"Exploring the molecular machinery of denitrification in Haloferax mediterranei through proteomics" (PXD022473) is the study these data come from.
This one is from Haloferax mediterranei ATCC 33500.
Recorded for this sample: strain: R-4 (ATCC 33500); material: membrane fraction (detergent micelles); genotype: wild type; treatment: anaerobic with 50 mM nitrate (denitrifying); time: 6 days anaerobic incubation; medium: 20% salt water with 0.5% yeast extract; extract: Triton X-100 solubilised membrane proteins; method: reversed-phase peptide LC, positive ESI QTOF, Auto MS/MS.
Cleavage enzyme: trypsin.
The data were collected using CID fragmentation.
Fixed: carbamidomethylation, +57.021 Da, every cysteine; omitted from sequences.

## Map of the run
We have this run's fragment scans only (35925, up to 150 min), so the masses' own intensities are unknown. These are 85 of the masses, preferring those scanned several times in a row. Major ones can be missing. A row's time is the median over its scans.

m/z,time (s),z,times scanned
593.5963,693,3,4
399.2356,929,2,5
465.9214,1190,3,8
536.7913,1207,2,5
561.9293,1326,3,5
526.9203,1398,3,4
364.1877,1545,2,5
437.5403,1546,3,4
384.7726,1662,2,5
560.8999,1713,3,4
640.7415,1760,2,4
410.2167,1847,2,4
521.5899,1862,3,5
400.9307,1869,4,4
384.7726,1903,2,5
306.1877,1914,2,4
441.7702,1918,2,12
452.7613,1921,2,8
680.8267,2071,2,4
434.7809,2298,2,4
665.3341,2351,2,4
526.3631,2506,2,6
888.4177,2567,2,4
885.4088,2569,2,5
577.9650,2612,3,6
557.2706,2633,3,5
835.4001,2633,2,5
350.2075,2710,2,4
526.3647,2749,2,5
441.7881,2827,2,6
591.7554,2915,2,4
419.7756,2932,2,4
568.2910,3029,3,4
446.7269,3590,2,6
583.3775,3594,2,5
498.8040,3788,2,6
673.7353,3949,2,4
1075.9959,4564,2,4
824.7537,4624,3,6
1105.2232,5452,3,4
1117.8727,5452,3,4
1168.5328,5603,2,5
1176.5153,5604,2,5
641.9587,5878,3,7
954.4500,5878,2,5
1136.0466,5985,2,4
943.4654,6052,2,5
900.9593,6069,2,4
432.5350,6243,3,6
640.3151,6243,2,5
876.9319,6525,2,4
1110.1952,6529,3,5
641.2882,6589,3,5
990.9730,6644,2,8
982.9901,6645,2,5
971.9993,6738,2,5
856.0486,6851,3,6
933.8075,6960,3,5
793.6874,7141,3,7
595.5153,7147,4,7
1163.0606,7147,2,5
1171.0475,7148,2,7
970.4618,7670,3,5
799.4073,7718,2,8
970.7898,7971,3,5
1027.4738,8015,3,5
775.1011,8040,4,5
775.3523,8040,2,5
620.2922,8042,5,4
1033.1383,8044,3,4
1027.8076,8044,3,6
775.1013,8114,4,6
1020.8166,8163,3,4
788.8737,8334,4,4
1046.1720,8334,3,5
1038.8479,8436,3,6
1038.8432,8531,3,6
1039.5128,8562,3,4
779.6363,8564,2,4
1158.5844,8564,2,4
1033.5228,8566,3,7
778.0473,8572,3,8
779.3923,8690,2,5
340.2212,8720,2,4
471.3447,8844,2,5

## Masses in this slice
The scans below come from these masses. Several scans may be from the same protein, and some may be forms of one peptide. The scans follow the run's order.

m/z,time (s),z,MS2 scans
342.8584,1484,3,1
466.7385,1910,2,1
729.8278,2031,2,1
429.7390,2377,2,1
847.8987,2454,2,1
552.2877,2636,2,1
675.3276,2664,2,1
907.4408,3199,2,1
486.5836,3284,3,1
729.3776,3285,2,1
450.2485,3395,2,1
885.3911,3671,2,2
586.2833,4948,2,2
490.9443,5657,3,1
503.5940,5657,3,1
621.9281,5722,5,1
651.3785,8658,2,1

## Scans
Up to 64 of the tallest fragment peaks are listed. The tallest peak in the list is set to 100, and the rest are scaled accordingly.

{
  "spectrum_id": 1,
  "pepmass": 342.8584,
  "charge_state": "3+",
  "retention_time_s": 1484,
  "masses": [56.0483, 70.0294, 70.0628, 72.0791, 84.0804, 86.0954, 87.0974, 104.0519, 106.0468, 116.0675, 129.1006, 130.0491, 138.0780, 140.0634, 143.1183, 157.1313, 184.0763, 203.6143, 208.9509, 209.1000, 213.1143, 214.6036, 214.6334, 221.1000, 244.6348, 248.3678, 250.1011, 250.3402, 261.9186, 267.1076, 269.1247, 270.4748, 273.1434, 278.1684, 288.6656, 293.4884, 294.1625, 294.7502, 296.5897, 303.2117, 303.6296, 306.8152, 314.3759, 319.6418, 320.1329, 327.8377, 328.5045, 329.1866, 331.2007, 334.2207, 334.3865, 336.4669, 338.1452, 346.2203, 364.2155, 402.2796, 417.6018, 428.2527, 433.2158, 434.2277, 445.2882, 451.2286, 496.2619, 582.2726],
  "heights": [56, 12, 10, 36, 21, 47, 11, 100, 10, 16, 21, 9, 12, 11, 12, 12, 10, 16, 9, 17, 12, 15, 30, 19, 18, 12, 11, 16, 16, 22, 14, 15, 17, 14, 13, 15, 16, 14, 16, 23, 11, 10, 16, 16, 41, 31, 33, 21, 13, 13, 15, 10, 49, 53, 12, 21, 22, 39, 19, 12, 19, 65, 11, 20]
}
Assigned peaks: 72.0791 -> immonium V, 86.0954 -> immonium L/I, 87.0974 -> immonium L/I isotope, 104.0519 -> immonium M, 214.6334 -> y3-17^2+, 267.1076 -> b2, 288.6656 -> y4^2+, 320.1329 -> b3-18, 338.1452 -> b3, 346.2203 -> y2, 433.2158 -> b4-18, 445.2882 -> y3, 451.2286 -> b4, 582.2726 -> b5
First choice: EHALMVK[Carbamyl]R
How sure: 90%
Protein: ABC transporter substrate-binding protein (oppA, I3R5P9)

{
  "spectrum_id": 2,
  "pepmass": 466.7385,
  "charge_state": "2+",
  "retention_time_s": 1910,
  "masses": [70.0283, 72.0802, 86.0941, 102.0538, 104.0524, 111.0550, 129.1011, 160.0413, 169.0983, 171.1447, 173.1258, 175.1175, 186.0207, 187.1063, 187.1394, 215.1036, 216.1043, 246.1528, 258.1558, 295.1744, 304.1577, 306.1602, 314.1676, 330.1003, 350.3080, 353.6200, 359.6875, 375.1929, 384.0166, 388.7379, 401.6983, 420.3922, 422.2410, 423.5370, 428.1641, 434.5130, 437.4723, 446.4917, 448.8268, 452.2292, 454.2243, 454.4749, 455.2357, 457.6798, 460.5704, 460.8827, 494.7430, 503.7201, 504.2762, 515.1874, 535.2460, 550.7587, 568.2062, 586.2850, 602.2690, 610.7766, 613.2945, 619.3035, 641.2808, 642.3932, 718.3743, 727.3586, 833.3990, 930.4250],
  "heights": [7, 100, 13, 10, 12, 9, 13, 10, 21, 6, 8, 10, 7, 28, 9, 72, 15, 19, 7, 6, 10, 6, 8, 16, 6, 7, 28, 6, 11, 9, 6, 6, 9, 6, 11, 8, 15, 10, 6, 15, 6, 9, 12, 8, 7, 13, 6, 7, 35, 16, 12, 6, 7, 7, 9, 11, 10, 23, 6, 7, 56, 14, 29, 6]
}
Assigned peaks: 72.0802 -> immonium V, 86.0941 -> immonium L/I, 102.0538 -> immonium E, 175.1175 -> y1, 187.1063 -> a2, 215.1036 -> b2, 216.1043 -> b2 isotope, 304.1577 -> y2, 314.1676 -> b3, 359.6875 -> y6^2+, 504.2762 -> y4, 602.2690 -> y5-17, 619.3035 -> y5, 718.3743 -> y6, 833.3990 -> y7
First choice: VDVDSIER
How sure: 99%
Protein: Iron transporter (HFX_5040, I3R9G7)

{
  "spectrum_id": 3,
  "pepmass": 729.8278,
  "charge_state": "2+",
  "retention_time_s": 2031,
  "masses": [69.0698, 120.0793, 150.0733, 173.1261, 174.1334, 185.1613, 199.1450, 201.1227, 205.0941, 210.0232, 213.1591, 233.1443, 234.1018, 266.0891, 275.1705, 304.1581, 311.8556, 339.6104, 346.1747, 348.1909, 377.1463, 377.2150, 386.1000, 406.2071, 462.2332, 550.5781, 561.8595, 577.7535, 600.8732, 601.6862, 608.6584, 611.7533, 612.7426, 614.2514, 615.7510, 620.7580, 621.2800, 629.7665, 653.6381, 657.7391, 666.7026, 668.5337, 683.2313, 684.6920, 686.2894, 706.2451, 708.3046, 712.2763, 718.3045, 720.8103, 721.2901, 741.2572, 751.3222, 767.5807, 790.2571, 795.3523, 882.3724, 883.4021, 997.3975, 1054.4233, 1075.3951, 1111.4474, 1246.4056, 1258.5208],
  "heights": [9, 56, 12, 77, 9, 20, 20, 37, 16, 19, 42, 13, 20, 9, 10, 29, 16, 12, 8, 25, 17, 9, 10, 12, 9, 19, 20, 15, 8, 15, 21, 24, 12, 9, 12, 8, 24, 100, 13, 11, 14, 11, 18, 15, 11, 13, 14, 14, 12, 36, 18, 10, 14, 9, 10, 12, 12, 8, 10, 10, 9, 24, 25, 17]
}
Assigned peaks: 120.0793 -> immonium F, 173.1261 -> a2, 201.1227 -> b2, 205.0941 -> int. FG, 304.1581 -> y2, 348.1909 -> b3, 377.1463 -> int. FGGD, 462.2332 -> b5, 620.7580 -> y12-18^2+, 621.2800 -> y5, 629.7665 -> y12^2+, 708.3046 -> y6, 720.8103 -> prec-18^2+, 751.3222 -> b8, 795.3523 -> y7, 882.3724 -> y8, 997.3975 -> y9, 1054.4233 -> y10, 1111.4474 -> y11, 1258.5208 -> y12
First choice: SIFGGDSSSTSEER
How sure: 90%
Protein: Helix-hairpin-helix domain-containing protein (HFX_0671, I3R2D4)

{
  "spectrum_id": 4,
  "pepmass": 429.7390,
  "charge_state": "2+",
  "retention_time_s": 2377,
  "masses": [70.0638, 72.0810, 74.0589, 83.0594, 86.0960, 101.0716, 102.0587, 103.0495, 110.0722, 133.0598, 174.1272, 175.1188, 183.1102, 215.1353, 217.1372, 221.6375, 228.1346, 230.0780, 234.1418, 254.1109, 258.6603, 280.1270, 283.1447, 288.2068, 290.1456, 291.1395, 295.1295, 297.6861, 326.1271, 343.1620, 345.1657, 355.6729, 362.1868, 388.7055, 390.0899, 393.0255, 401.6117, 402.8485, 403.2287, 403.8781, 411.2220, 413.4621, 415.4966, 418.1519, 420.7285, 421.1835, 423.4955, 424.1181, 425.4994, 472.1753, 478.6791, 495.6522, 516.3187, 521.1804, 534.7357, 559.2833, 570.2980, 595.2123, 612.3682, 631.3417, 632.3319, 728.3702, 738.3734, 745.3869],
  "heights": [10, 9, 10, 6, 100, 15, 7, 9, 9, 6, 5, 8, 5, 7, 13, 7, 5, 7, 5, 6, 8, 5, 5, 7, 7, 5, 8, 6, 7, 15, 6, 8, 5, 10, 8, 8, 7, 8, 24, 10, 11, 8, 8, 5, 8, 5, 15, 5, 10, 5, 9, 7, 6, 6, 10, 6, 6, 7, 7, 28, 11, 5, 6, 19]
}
Assigned peaks: 86.0960 -> immonium L/I, 175.1188 -> y1, 228.1346 -> b2, 258.6603 -> y4^2+, 290.1456 -> y2, 343.1620 -> b3, 403.2287 -> y3, 420.7285 -> prec-18^2+, 516.3187 -> y4, 631.3417 -> y5, 745.3869 -> y6
First choice: LNDLLDR
How sure: 99%
Protein: ABC transporter substrate-binding protein (oppA, I3R5P9)

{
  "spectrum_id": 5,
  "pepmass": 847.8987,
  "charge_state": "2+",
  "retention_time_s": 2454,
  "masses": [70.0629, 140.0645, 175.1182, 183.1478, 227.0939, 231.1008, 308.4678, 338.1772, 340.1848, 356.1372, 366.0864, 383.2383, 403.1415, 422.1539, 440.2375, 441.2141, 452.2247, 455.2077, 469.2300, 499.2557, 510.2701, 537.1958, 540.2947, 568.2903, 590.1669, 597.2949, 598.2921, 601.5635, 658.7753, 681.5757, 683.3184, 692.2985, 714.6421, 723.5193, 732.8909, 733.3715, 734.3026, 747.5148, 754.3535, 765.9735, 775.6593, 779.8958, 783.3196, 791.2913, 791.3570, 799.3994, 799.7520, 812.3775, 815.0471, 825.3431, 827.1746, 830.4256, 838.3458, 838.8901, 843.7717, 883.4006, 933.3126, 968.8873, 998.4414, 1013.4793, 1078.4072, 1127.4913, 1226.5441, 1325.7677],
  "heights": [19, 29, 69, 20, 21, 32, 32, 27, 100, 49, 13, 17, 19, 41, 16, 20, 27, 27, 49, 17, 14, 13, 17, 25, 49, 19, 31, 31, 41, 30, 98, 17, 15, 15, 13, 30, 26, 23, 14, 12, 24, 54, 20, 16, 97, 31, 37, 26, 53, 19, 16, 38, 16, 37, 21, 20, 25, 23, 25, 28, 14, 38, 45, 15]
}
Assigned peaks: 70.0629 -> immonium P, 175.1182 -> y1, 183.1478 -> a2, 338.1772 -> y2, 340.1848 -> b3, 455.2077 -> int. PEEV, 469.2300 -> b4, 510.2701 -> y4, 568.2903 -> b5, 597.2949 -> y5, 683.3184 -> b6, 734.3026 -> y13-17^2+, 754.3535 -> b7, 791.3570 -> y14^2+, 812.3775 -> y7, 838.8901 -> prec-18^2+, 883.4006 -> b8, 1127.4913 -> y10, 1226.5441 -> y11
First choice: LPEEVDAENTSATYR
How sure: 99%
Protein: Heat-shock protein Hsp20 (hsp20_2, I3R1P2)

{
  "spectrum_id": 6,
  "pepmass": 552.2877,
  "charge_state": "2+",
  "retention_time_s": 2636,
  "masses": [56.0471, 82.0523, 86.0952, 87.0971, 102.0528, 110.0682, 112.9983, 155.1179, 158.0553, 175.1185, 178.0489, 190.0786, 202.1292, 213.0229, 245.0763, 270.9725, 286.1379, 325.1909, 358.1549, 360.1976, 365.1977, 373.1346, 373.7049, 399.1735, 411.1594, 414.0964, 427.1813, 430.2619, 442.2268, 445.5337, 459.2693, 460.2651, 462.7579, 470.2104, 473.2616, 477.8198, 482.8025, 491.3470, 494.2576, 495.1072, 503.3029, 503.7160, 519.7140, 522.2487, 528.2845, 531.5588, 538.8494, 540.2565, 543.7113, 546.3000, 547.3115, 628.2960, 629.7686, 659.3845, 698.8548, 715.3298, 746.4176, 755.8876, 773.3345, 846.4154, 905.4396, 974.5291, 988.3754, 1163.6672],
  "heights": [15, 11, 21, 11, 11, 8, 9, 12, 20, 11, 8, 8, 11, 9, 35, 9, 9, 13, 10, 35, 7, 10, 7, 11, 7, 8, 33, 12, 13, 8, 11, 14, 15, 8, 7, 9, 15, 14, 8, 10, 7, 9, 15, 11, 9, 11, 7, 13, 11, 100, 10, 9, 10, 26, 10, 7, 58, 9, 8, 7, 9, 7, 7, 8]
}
Assigned peaks: 86.0952 -> immonium L/I, 175.1185 -> y1, 245.0763 -> b2, 358.1549 -> b3, 360.1976 -> y3, 365.1977 -> y7-17^2+, 373.7049 -> y7^2+, 427.1813 -> b4-18, 430.2619 -> y8^2+, 459.2693 -> y4, 528.2845 -> y5-18, 540.2565 -> b5-18, 546.3000 -> y5, 659.3845 -> y6, 746.4176 -> y7, 974.5291 -> y9
First choice: EDISLSVANR
How sure: 99%
Protein: Heat-shock protein Hsp20 (hsp20_2, I3R1P2)

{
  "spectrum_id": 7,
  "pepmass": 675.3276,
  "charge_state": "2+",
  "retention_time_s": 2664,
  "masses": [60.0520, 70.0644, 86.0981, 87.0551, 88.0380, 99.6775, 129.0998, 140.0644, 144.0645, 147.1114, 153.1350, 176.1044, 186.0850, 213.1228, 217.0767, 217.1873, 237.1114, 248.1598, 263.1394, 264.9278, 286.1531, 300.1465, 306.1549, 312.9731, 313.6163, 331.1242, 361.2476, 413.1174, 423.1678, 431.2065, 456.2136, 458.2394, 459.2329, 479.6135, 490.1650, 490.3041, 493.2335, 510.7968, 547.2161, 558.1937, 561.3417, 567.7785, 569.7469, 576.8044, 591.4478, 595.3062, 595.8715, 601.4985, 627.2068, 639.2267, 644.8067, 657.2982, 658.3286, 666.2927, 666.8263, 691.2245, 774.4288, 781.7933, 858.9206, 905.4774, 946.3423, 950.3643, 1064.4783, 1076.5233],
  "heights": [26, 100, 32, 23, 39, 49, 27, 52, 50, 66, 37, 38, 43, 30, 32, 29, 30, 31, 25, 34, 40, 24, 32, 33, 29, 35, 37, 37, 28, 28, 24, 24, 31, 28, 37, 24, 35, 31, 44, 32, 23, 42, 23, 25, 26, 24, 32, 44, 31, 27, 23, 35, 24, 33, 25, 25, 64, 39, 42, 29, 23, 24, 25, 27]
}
Assigned peaks: 86.0981 -> immonium L/I, 87.0551 -> immonium N, 88.0380 -> a1, 129.0998 -> y1-18, 147.1114 -> y1, 217.0767 -> b2, 248.1598 -> y2, 331.1242 -> b4, 361.2476 -> y3, 558.1937 -> b6-18, 691.2245 -> b7, 774.4288 -> y7, 905.4774 -> y8, 1076.5233 -> y10
First choice: DTGGNMDVAQLTK
How sure: 99%
Protein: Acetamidase (HFX_1552, I3R4U9)

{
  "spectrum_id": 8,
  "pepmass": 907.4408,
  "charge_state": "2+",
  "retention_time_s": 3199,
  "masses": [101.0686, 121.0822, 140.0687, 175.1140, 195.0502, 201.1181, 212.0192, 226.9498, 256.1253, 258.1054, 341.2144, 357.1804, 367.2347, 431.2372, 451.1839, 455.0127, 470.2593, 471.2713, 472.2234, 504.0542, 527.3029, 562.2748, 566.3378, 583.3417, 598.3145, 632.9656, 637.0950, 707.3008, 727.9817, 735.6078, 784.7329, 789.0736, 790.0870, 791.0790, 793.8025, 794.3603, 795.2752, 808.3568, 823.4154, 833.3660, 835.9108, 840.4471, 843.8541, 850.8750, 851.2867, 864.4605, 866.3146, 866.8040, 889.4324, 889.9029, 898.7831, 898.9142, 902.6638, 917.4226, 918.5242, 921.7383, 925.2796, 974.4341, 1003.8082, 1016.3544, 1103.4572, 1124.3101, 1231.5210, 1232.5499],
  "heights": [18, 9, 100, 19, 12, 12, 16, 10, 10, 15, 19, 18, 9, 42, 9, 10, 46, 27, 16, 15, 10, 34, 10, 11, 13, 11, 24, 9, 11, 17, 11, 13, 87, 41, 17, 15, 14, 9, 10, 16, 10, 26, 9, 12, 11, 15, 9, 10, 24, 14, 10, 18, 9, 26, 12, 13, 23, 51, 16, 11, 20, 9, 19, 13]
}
Assigned peaks: 341.2144 -> b3, 431.2372 -> y3, 470.2593 -> b4, 562.2748 -> y4, 583.3417 -> b5, 794.3603 -> y13^2+, 823.4154 -> b7-17, 840.4471 -> b7, 898.9142 -> prec-17^2+, 917.4226 -> y7, 974.4341 -> y8, 1103.4572 -> y9, 1231.5210 -> y10
First choice: LINELQEGPEEMQQR
How sure: 99%
Protein: Elongation factor 2 (tef2, I3R1H0)

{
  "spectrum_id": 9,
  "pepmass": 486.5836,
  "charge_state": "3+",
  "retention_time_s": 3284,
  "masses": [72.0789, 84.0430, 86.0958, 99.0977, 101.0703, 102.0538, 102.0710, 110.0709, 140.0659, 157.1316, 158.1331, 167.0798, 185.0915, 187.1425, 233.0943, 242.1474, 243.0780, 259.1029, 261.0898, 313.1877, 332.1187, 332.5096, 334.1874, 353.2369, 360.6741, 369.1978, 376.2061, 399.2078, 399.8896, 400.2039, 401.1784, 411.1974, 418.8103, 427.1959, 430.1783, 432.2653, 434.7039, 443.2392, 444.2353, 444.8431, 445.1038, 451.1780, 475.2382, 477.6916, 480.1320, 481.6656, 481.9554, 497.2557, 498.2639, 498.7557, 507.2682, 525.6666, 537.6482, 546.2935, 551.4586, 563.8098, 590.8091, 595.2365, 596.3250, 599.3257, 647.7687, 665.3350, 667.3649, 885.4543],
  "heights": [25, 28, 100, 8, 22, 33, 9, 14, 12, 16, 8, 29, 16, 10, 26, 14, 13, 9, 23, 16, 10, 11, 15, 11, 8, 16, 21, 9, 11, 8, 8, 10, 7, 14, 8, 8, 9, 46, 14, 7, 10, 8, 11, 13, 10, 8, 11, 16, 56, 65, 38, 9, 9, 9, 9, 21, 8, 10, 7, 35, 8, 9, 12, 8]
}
Assigned peaks: 72.0789 -> immonium V, 84.0430 -> immonium E-18, 86.0958 -> immonium L/I, 101.0703 -> immonium Q, 102.0538 -> a1, 110.0709 -> immonium H, 233.0943 -> a2, 242.1474 -> int. LQ, 243.0780 -> b2-18, 261.0898 -> b2, 313.1877 -> int. ALQ, 334.1874 -> y6^2+, 369.1978 -> y3, 376.2061 -> y10^3+, 399.8896 -> y11^3+, 427.1959 -> b4-18, 443.2392 -> y8^2+, 497.2557 -> y4, 498.7557 -> y9-17^2+, 507.2682 -> y9^2+, 563.8098 -> y10^2+, 590.8091 -> y11-17^2+, 596.3250 -> y5, 599.3257 -> y11^2+, 667.3649 -> y6, 885.4543 -> y8
First choice: EMALQFAAVQHGR
How sure: 99%
Protein: PacF protein (pacF, I3RB88)

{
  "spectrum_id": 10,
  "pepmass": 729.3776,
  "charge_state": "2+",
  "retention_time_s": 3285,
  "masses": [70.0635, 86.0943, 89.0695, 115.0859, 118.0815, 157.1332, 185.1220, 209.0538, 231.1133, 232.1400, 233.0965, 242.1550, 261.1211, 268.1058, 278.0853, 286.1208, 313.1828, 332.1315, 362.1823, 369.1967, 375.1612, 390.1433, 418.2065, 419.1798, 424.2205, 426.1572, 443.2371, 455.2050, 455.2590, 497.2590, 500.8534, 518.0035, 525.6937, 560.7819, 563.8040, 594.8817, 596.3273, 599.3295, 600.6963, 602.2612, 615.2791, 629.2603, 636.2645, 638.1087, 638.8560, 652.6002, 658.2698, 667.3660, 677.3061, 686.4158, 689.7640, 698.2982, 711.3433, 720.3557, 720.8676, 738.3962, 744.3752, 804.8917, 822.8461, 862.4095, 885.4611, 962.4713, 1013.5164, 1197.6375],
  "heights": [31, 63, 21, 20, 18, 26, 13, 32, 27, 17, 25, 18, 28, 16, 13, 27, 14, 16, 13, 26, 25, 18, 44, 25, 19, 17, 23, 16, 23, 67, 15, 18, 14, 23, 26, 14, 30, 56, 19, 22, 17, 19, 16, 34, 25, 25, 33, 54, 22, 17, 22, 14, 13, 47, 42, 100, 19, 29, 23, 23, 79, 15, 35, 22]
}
The same neutral mass as scan 9, in a different charge state and at about the same time. Recurring here: that scan's y3, y4, y5, y6, y8, y8^2+, y10^2+ and y11^2+.
Assigned peaks: 86.0943 -> immonium L/I, 232.1400 -> y2, 233.0965 -> a2, 332.1315 -> b3, 369.1967 -> y3, 418.2065 -> int. QFAA, 443.2371 -> y8^2+, 497.2590 -> y4, 563.8040 -> y10^2+, 596.3273 -> y5, 599.3295 -> y11^2+, 667.3660 -> y6, 720.3557 -> prec-18^2+, 720.8676 -> prec-17^2+, 738.3962 -> y7, 862.4095 -> b8, 885.4611 -> y8, 1013.5164 -> y9, 1197.6375 -> y11
First choice: EMALQFAAVQHGR
How sure: 90%
Protein: PacF protein (pacF, I3RB88)

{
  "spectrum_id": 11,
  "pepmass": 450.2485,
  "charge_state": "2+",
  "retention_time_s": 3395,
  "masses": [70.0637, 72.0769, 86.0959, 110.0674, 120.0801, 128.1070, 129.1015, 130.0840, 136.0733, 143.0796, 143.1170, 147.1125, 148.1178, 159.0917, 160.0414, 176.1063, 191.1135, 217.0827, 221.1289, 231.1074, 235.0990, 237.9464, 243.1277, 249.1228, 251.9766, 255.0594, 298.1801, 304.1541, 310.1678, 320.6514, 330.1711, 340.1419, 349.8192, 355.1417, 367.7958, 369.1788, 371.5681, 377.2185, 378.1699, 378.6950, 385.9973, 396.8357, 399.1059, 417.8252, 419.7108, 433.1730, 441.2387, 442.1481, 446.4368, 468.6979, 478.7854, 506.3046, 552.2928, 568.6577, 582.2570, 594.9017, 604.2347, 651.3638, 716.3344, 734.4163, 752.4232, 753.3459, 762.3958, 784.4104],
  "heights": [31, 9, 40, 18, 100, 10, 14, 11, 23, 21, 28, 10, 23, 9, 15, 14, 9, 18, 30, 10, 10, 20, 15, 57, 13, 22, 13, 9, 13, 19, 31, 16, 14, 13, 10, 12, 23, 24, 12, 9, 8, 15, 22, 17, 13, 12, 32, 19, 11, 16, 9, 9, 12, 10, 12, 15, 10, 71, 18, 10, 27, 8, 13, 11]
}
Assigned peaks: 86.0959 -> immonium L/I, 120.0801 -> immonium F, 129.1015 -> y1-18, 130.0840 -> y1-17, 136.0733 -> immonium Y, 147.1125 -> y1, 221.1289 -> a2, 249.1228 -> b2, 441.2387 -> prec-18^2+, 552.2928 -> y4, 651.3638 -> y5, 734.4163 -> y6-18, 752.4232 -> y6
First choice: FTVELYK
How sure: 90%
Protein: ABC transporter substrate-binding protein (oppA, I3R5P9)

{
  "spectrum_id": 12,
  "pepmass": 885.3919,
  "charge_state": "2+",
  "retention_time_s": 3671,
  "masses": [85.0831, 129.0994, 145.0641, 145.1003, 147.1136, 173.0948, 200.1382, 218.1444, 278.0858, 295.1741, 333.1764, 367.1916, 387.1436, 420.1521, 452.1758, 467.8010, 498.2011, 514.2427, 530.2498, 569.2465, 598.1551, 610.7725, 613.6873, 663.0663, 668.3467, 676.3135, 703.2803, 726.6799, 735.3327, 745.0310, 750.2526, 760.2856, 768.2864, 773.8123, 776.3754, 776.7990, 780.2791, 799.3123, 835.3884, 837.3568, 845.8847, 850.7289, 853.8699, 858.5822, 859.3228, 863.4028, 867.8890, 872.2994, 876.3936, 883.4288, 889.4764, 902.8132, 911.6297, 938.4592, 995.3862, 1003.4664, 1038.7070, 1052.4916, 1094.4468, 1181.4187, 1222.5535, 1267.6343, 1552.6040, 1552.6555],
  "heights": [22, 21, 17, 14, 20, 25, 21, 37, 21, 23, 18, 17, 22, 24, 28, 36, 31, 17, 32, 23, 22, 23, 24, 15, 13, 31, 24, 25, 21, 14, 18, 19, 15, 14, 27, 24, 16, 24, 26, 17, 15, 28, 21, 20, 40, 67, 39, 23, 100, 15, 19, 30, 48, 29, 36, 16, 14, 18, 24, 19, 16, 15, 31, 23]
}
Assigned peaks: none
First choice: no reliable match

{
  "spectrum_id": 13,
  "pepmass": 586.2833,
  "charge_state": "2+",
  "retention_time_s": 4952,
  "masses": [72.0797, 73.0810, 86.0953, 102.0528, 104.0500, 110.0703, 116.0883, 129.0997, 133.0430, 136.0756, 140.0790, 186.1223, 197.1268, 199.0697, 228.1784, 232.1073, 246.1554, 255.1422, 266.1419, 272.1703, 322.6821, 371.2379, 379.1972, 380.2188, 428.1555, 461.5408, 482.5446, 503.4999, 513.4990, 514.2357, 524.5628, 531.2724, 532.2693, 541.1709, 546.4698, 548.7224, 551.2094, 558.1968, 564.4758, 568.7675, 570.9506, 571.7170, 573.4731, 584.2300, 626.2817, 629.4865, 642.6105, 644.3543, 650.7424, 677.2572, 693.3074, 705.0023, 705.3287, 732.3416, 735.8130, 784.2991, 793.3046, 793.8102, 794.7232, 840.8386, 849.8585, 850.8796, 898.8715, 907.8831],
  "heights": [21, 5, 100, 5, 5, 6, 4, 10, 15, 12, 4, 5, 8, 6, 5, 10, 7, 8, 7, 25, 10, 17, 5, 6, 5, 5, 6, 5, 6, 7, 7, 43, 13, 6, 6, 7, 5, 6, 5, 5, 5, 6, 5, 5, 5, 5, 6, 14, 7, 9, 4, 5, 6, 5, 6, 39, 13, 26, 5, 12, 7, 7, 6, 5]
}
Assigned peaks: none
First choice: no confident match

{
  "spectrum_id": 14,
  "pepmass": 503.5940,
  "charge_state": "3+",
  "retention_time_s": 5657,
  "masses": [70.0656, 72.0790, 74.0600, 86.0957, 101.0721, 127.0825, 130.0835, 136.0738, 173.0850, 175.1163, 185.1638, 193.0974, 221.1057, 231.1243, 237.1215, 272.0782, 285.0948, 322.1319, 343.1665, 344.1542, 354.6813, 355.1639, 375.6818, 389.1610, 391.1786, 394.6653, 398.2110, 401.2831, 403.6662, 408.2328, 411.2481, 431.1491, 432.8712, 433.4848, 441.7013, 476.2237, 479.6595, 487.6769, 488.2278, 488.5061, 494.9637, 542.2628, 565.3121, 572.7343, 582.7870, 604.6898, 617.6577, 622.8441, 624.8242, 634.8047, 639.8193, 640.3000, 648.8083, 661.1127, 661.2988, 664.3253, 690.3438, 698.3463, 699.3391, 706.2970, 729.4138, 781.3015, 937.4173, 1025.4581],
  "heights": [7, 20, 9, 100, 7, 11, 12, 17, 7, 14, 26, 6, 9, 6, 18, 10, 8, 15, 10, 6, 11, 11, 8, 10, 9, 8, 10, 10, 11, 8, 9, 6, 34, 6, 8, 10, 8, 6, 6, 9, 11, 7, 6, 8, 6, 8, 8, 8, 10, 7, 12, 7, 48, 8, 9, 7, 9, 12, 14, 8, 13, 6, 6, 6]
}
Assigned peaks: 72.0790 -> immonium V, 86.0957 -> immonium L/I, 175.1163 -> y1, 185.1638 -> a2, 401.2831 -> y3, 432.8712 -> y11^3+, 441.7013 -> y7^2+, 582.7870 -> y10-17^2+, 640.3000 -> y11-17^2+, 648.8083 -> y11^2+, 698.3463 -> y12^2+, 729.4138 -> y6
First choice: LVDVISDVNDLIR + a calcium ion in place of two protons (+37.947 Da) (site open)
How sure: 90%
Protein: Elongation factor 2 (tef2, I3R1H0)

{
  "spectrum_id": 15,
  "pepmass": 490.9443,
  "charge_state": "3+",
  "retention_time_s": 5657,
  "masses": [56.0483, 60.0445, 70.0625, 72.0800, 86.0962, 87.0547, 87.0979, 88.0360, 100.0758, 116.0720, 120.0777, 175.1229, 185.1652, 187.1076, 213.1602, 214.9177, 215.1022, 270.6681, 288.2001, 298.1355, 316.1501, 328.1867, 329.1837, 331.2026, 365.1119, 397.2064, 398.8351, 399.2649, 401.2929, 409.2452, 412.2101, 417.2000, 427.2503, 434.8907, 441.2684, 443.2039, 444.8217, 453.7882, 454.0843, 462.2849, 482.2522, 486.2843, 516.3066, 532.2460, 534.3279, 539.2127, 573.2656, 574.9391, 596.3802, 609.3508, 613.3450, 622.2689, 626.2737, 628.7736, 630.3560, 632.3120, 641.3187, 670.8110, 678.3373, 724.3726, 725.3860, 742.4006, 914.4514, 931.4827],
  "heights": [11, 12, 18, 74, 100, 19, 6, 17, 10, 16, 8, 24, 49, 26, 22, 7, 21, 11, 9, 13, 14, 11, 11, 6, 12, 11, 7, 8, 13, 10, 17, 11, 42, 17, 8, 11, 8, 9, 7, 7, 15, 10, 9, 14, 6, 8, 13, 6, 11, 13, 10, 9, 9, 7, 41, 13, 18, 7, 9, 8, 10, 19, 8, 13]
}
Assigned peaks: 60.0445 -> immonium S, 72.0800 -> immonium V, 86.0962 -> immonium L/I, 87.0547 -> immonium N, 87.0979 -> immonium L/I isotope, 185.1652 -> a2, 187.1076 -> int. VD-28, 213.1602 -> b2, 215.1022 -> int. VD, 288.2001 -> y2, 316.1501 -> int. ISD, 328.1867 -> b3, 401.2929 -> y3, 409.2452 -> b4-18, 427.2503 -> b4, 516.3066 -> y4, 609.3508 -> b6-18, 630.3560 -> y5, 742.4006 -> b7, 914.4514 -> y8-17, 931.4827 -> y8
First choice: LVDVISDVNDLIR
How sure: 99%
Protein: Elongation factor 2 (tef2, I3R1H0)

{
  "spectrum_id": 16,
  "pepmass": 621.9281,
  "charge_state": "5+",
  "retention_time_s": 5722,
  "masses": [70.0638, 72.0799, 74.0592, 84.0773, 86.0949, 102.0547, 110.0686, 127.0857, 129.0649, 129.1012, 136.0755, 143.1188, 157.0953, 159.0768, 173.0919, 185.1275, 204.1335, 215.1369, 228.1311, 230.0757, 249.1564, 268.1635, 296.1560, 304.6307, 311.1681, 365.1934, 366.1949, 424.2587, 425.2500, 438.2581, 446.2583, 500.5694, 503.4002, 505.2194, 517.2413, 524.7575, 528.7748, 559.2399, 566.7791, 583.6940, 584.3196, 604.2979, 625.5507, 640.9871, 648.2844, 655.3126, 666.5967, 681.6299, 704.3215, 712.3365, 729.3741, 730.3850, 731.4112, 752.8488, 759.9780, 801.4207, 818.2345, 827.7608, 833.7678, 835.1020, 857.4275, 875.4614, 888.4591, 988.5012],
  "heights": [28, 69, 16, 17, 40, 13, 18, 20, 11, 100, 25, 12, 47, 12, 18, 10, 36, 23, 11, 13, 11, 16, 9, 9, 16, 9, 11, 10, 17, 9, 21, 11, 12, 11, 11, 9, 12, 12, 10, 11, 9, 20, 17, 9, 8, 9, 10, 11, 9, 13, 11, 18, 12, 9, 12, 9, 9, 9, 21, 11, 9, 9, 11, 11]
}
Assigned peaks: none
First choice: unidentified

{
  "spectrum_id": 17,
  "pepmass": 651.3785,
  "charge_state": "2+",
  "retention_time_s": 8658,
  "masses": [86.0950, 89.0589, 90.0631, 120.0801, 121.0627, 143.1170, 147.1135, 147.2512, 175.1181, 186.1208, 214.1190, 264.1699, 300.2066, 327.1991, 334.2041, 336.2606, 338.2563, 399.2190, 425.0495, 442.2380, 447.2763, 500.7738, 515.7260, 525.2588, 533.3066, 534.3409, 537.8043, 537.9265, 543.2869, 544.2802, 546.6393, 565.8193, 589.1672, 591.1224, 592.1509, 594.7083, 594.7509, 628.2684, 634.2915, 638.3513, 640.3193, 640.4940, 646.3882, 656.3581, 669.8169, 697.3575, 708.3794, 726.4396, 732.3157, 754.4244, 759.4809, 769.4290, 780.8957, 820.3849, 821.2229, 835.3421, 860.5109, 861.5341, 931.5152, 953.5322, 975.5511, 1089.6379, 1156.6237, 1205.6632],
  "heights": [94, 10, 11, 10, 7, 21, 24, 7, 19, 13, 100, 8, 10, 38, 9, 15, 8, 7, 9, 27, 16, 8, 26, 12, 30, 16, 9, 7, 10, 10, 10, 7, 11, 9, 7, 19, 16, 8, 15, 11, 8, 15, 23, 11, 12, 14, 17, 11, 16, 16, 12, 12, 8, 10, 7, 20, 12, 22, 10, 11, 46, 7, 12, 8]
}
Assigned peaks: 86.0950 -> immonium L/I, 147.1135 -> y1, 186.1208 -> a2, 214.1190 -> b2, 327.1991 -> b3, 442.2380 -> b4, 525.2588 -> b5-18, 533.3066 -> y4, 543.2869 -> b5, 638.3513 -> b6-18, 646.3882 -> y5, 656.3581 -> b6, 759.4809 -> y6, 860.5109 -> y7, 975.5511 -> y8
First choice: [Carbamyl]-GLLDTILSLWK
How sure: 90%
Protein: Helix-hairpin-helix domain-containing protein (HFX_0671, I3R2D4)

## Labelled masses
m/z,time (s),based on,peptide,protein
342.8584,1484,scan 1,EHALMVK[Carbamyl]R,oppA
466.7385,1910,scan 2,VDVDSIER,Iron transporter (I3R9G7)
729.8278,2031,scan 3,SIFGGDSSSTSEER,Helix-hairpin-helix domain-containing protein (I3R2D4)
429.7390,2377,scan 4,LNDLLDR,oppA
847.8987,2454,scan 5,LPEEVDAENTSATYR,Heat-shock protein Hsp20 (I3R1P2)
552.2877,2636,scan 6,EDISLSVANR,Heat-shock protein Hsp20 (I3R1P2)
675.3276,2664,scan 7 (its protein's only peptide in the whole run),DTGGNMDVAQLTK,Acetamidase (I3R4U9) (rests on one peptide)
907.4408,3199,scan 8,LINELQEGPEEMQQR,tef2
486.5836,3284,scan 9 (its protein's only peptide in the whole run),EMALQFAAVQHGR,pacF (rests on one peptide)
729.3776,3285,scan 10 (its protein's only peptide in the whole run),EMALQFAAVQHGR,pacF (rests on one peptide)
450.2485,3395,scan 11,FTVELYK,oppA
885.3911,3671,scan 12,not assigned,-
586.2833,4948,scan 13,not assigned,-
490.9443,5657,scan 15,LVDVISDVNDLIR,tef2
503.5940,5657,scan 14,"LVDVISDVNDLIR, carrying a calcium ion in place of two protons (+37.947 Da) at an undetermined site",tef2
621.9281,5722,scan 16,not assigned,-
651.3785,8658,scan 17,[Carbamyl]-GLLDTILSLWK,Helix-hairpin-helix domain-containing protein (I3R2D4)

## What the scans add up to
- Scans 1, 4 and 11: 3 peptides of ABC transporter substrate-binding protein (oppA, I3R5P9). These scans cover residues 115-122, 193-199 and 356-362 of its 648 residues.
- Scans 3 and 17: 2 peptides of Helix-hairpin-helix domain-containing protein (HFX_0671, I3R2D4). These scans cover residues 2-26 of its 254 residues.
- Scans 5 and 6: 2 peptides of Heat-shock protein Hsp20 (hsp20_2, I3R1P2). These scans cover residues 66-75 and 110-124 of its 148 residues.
- Scans 8, 14 and 15: 2 peptides of Elongation factor 2 (tef2, I3R1H0). These scans cover residues 153-180 of its 727 residues.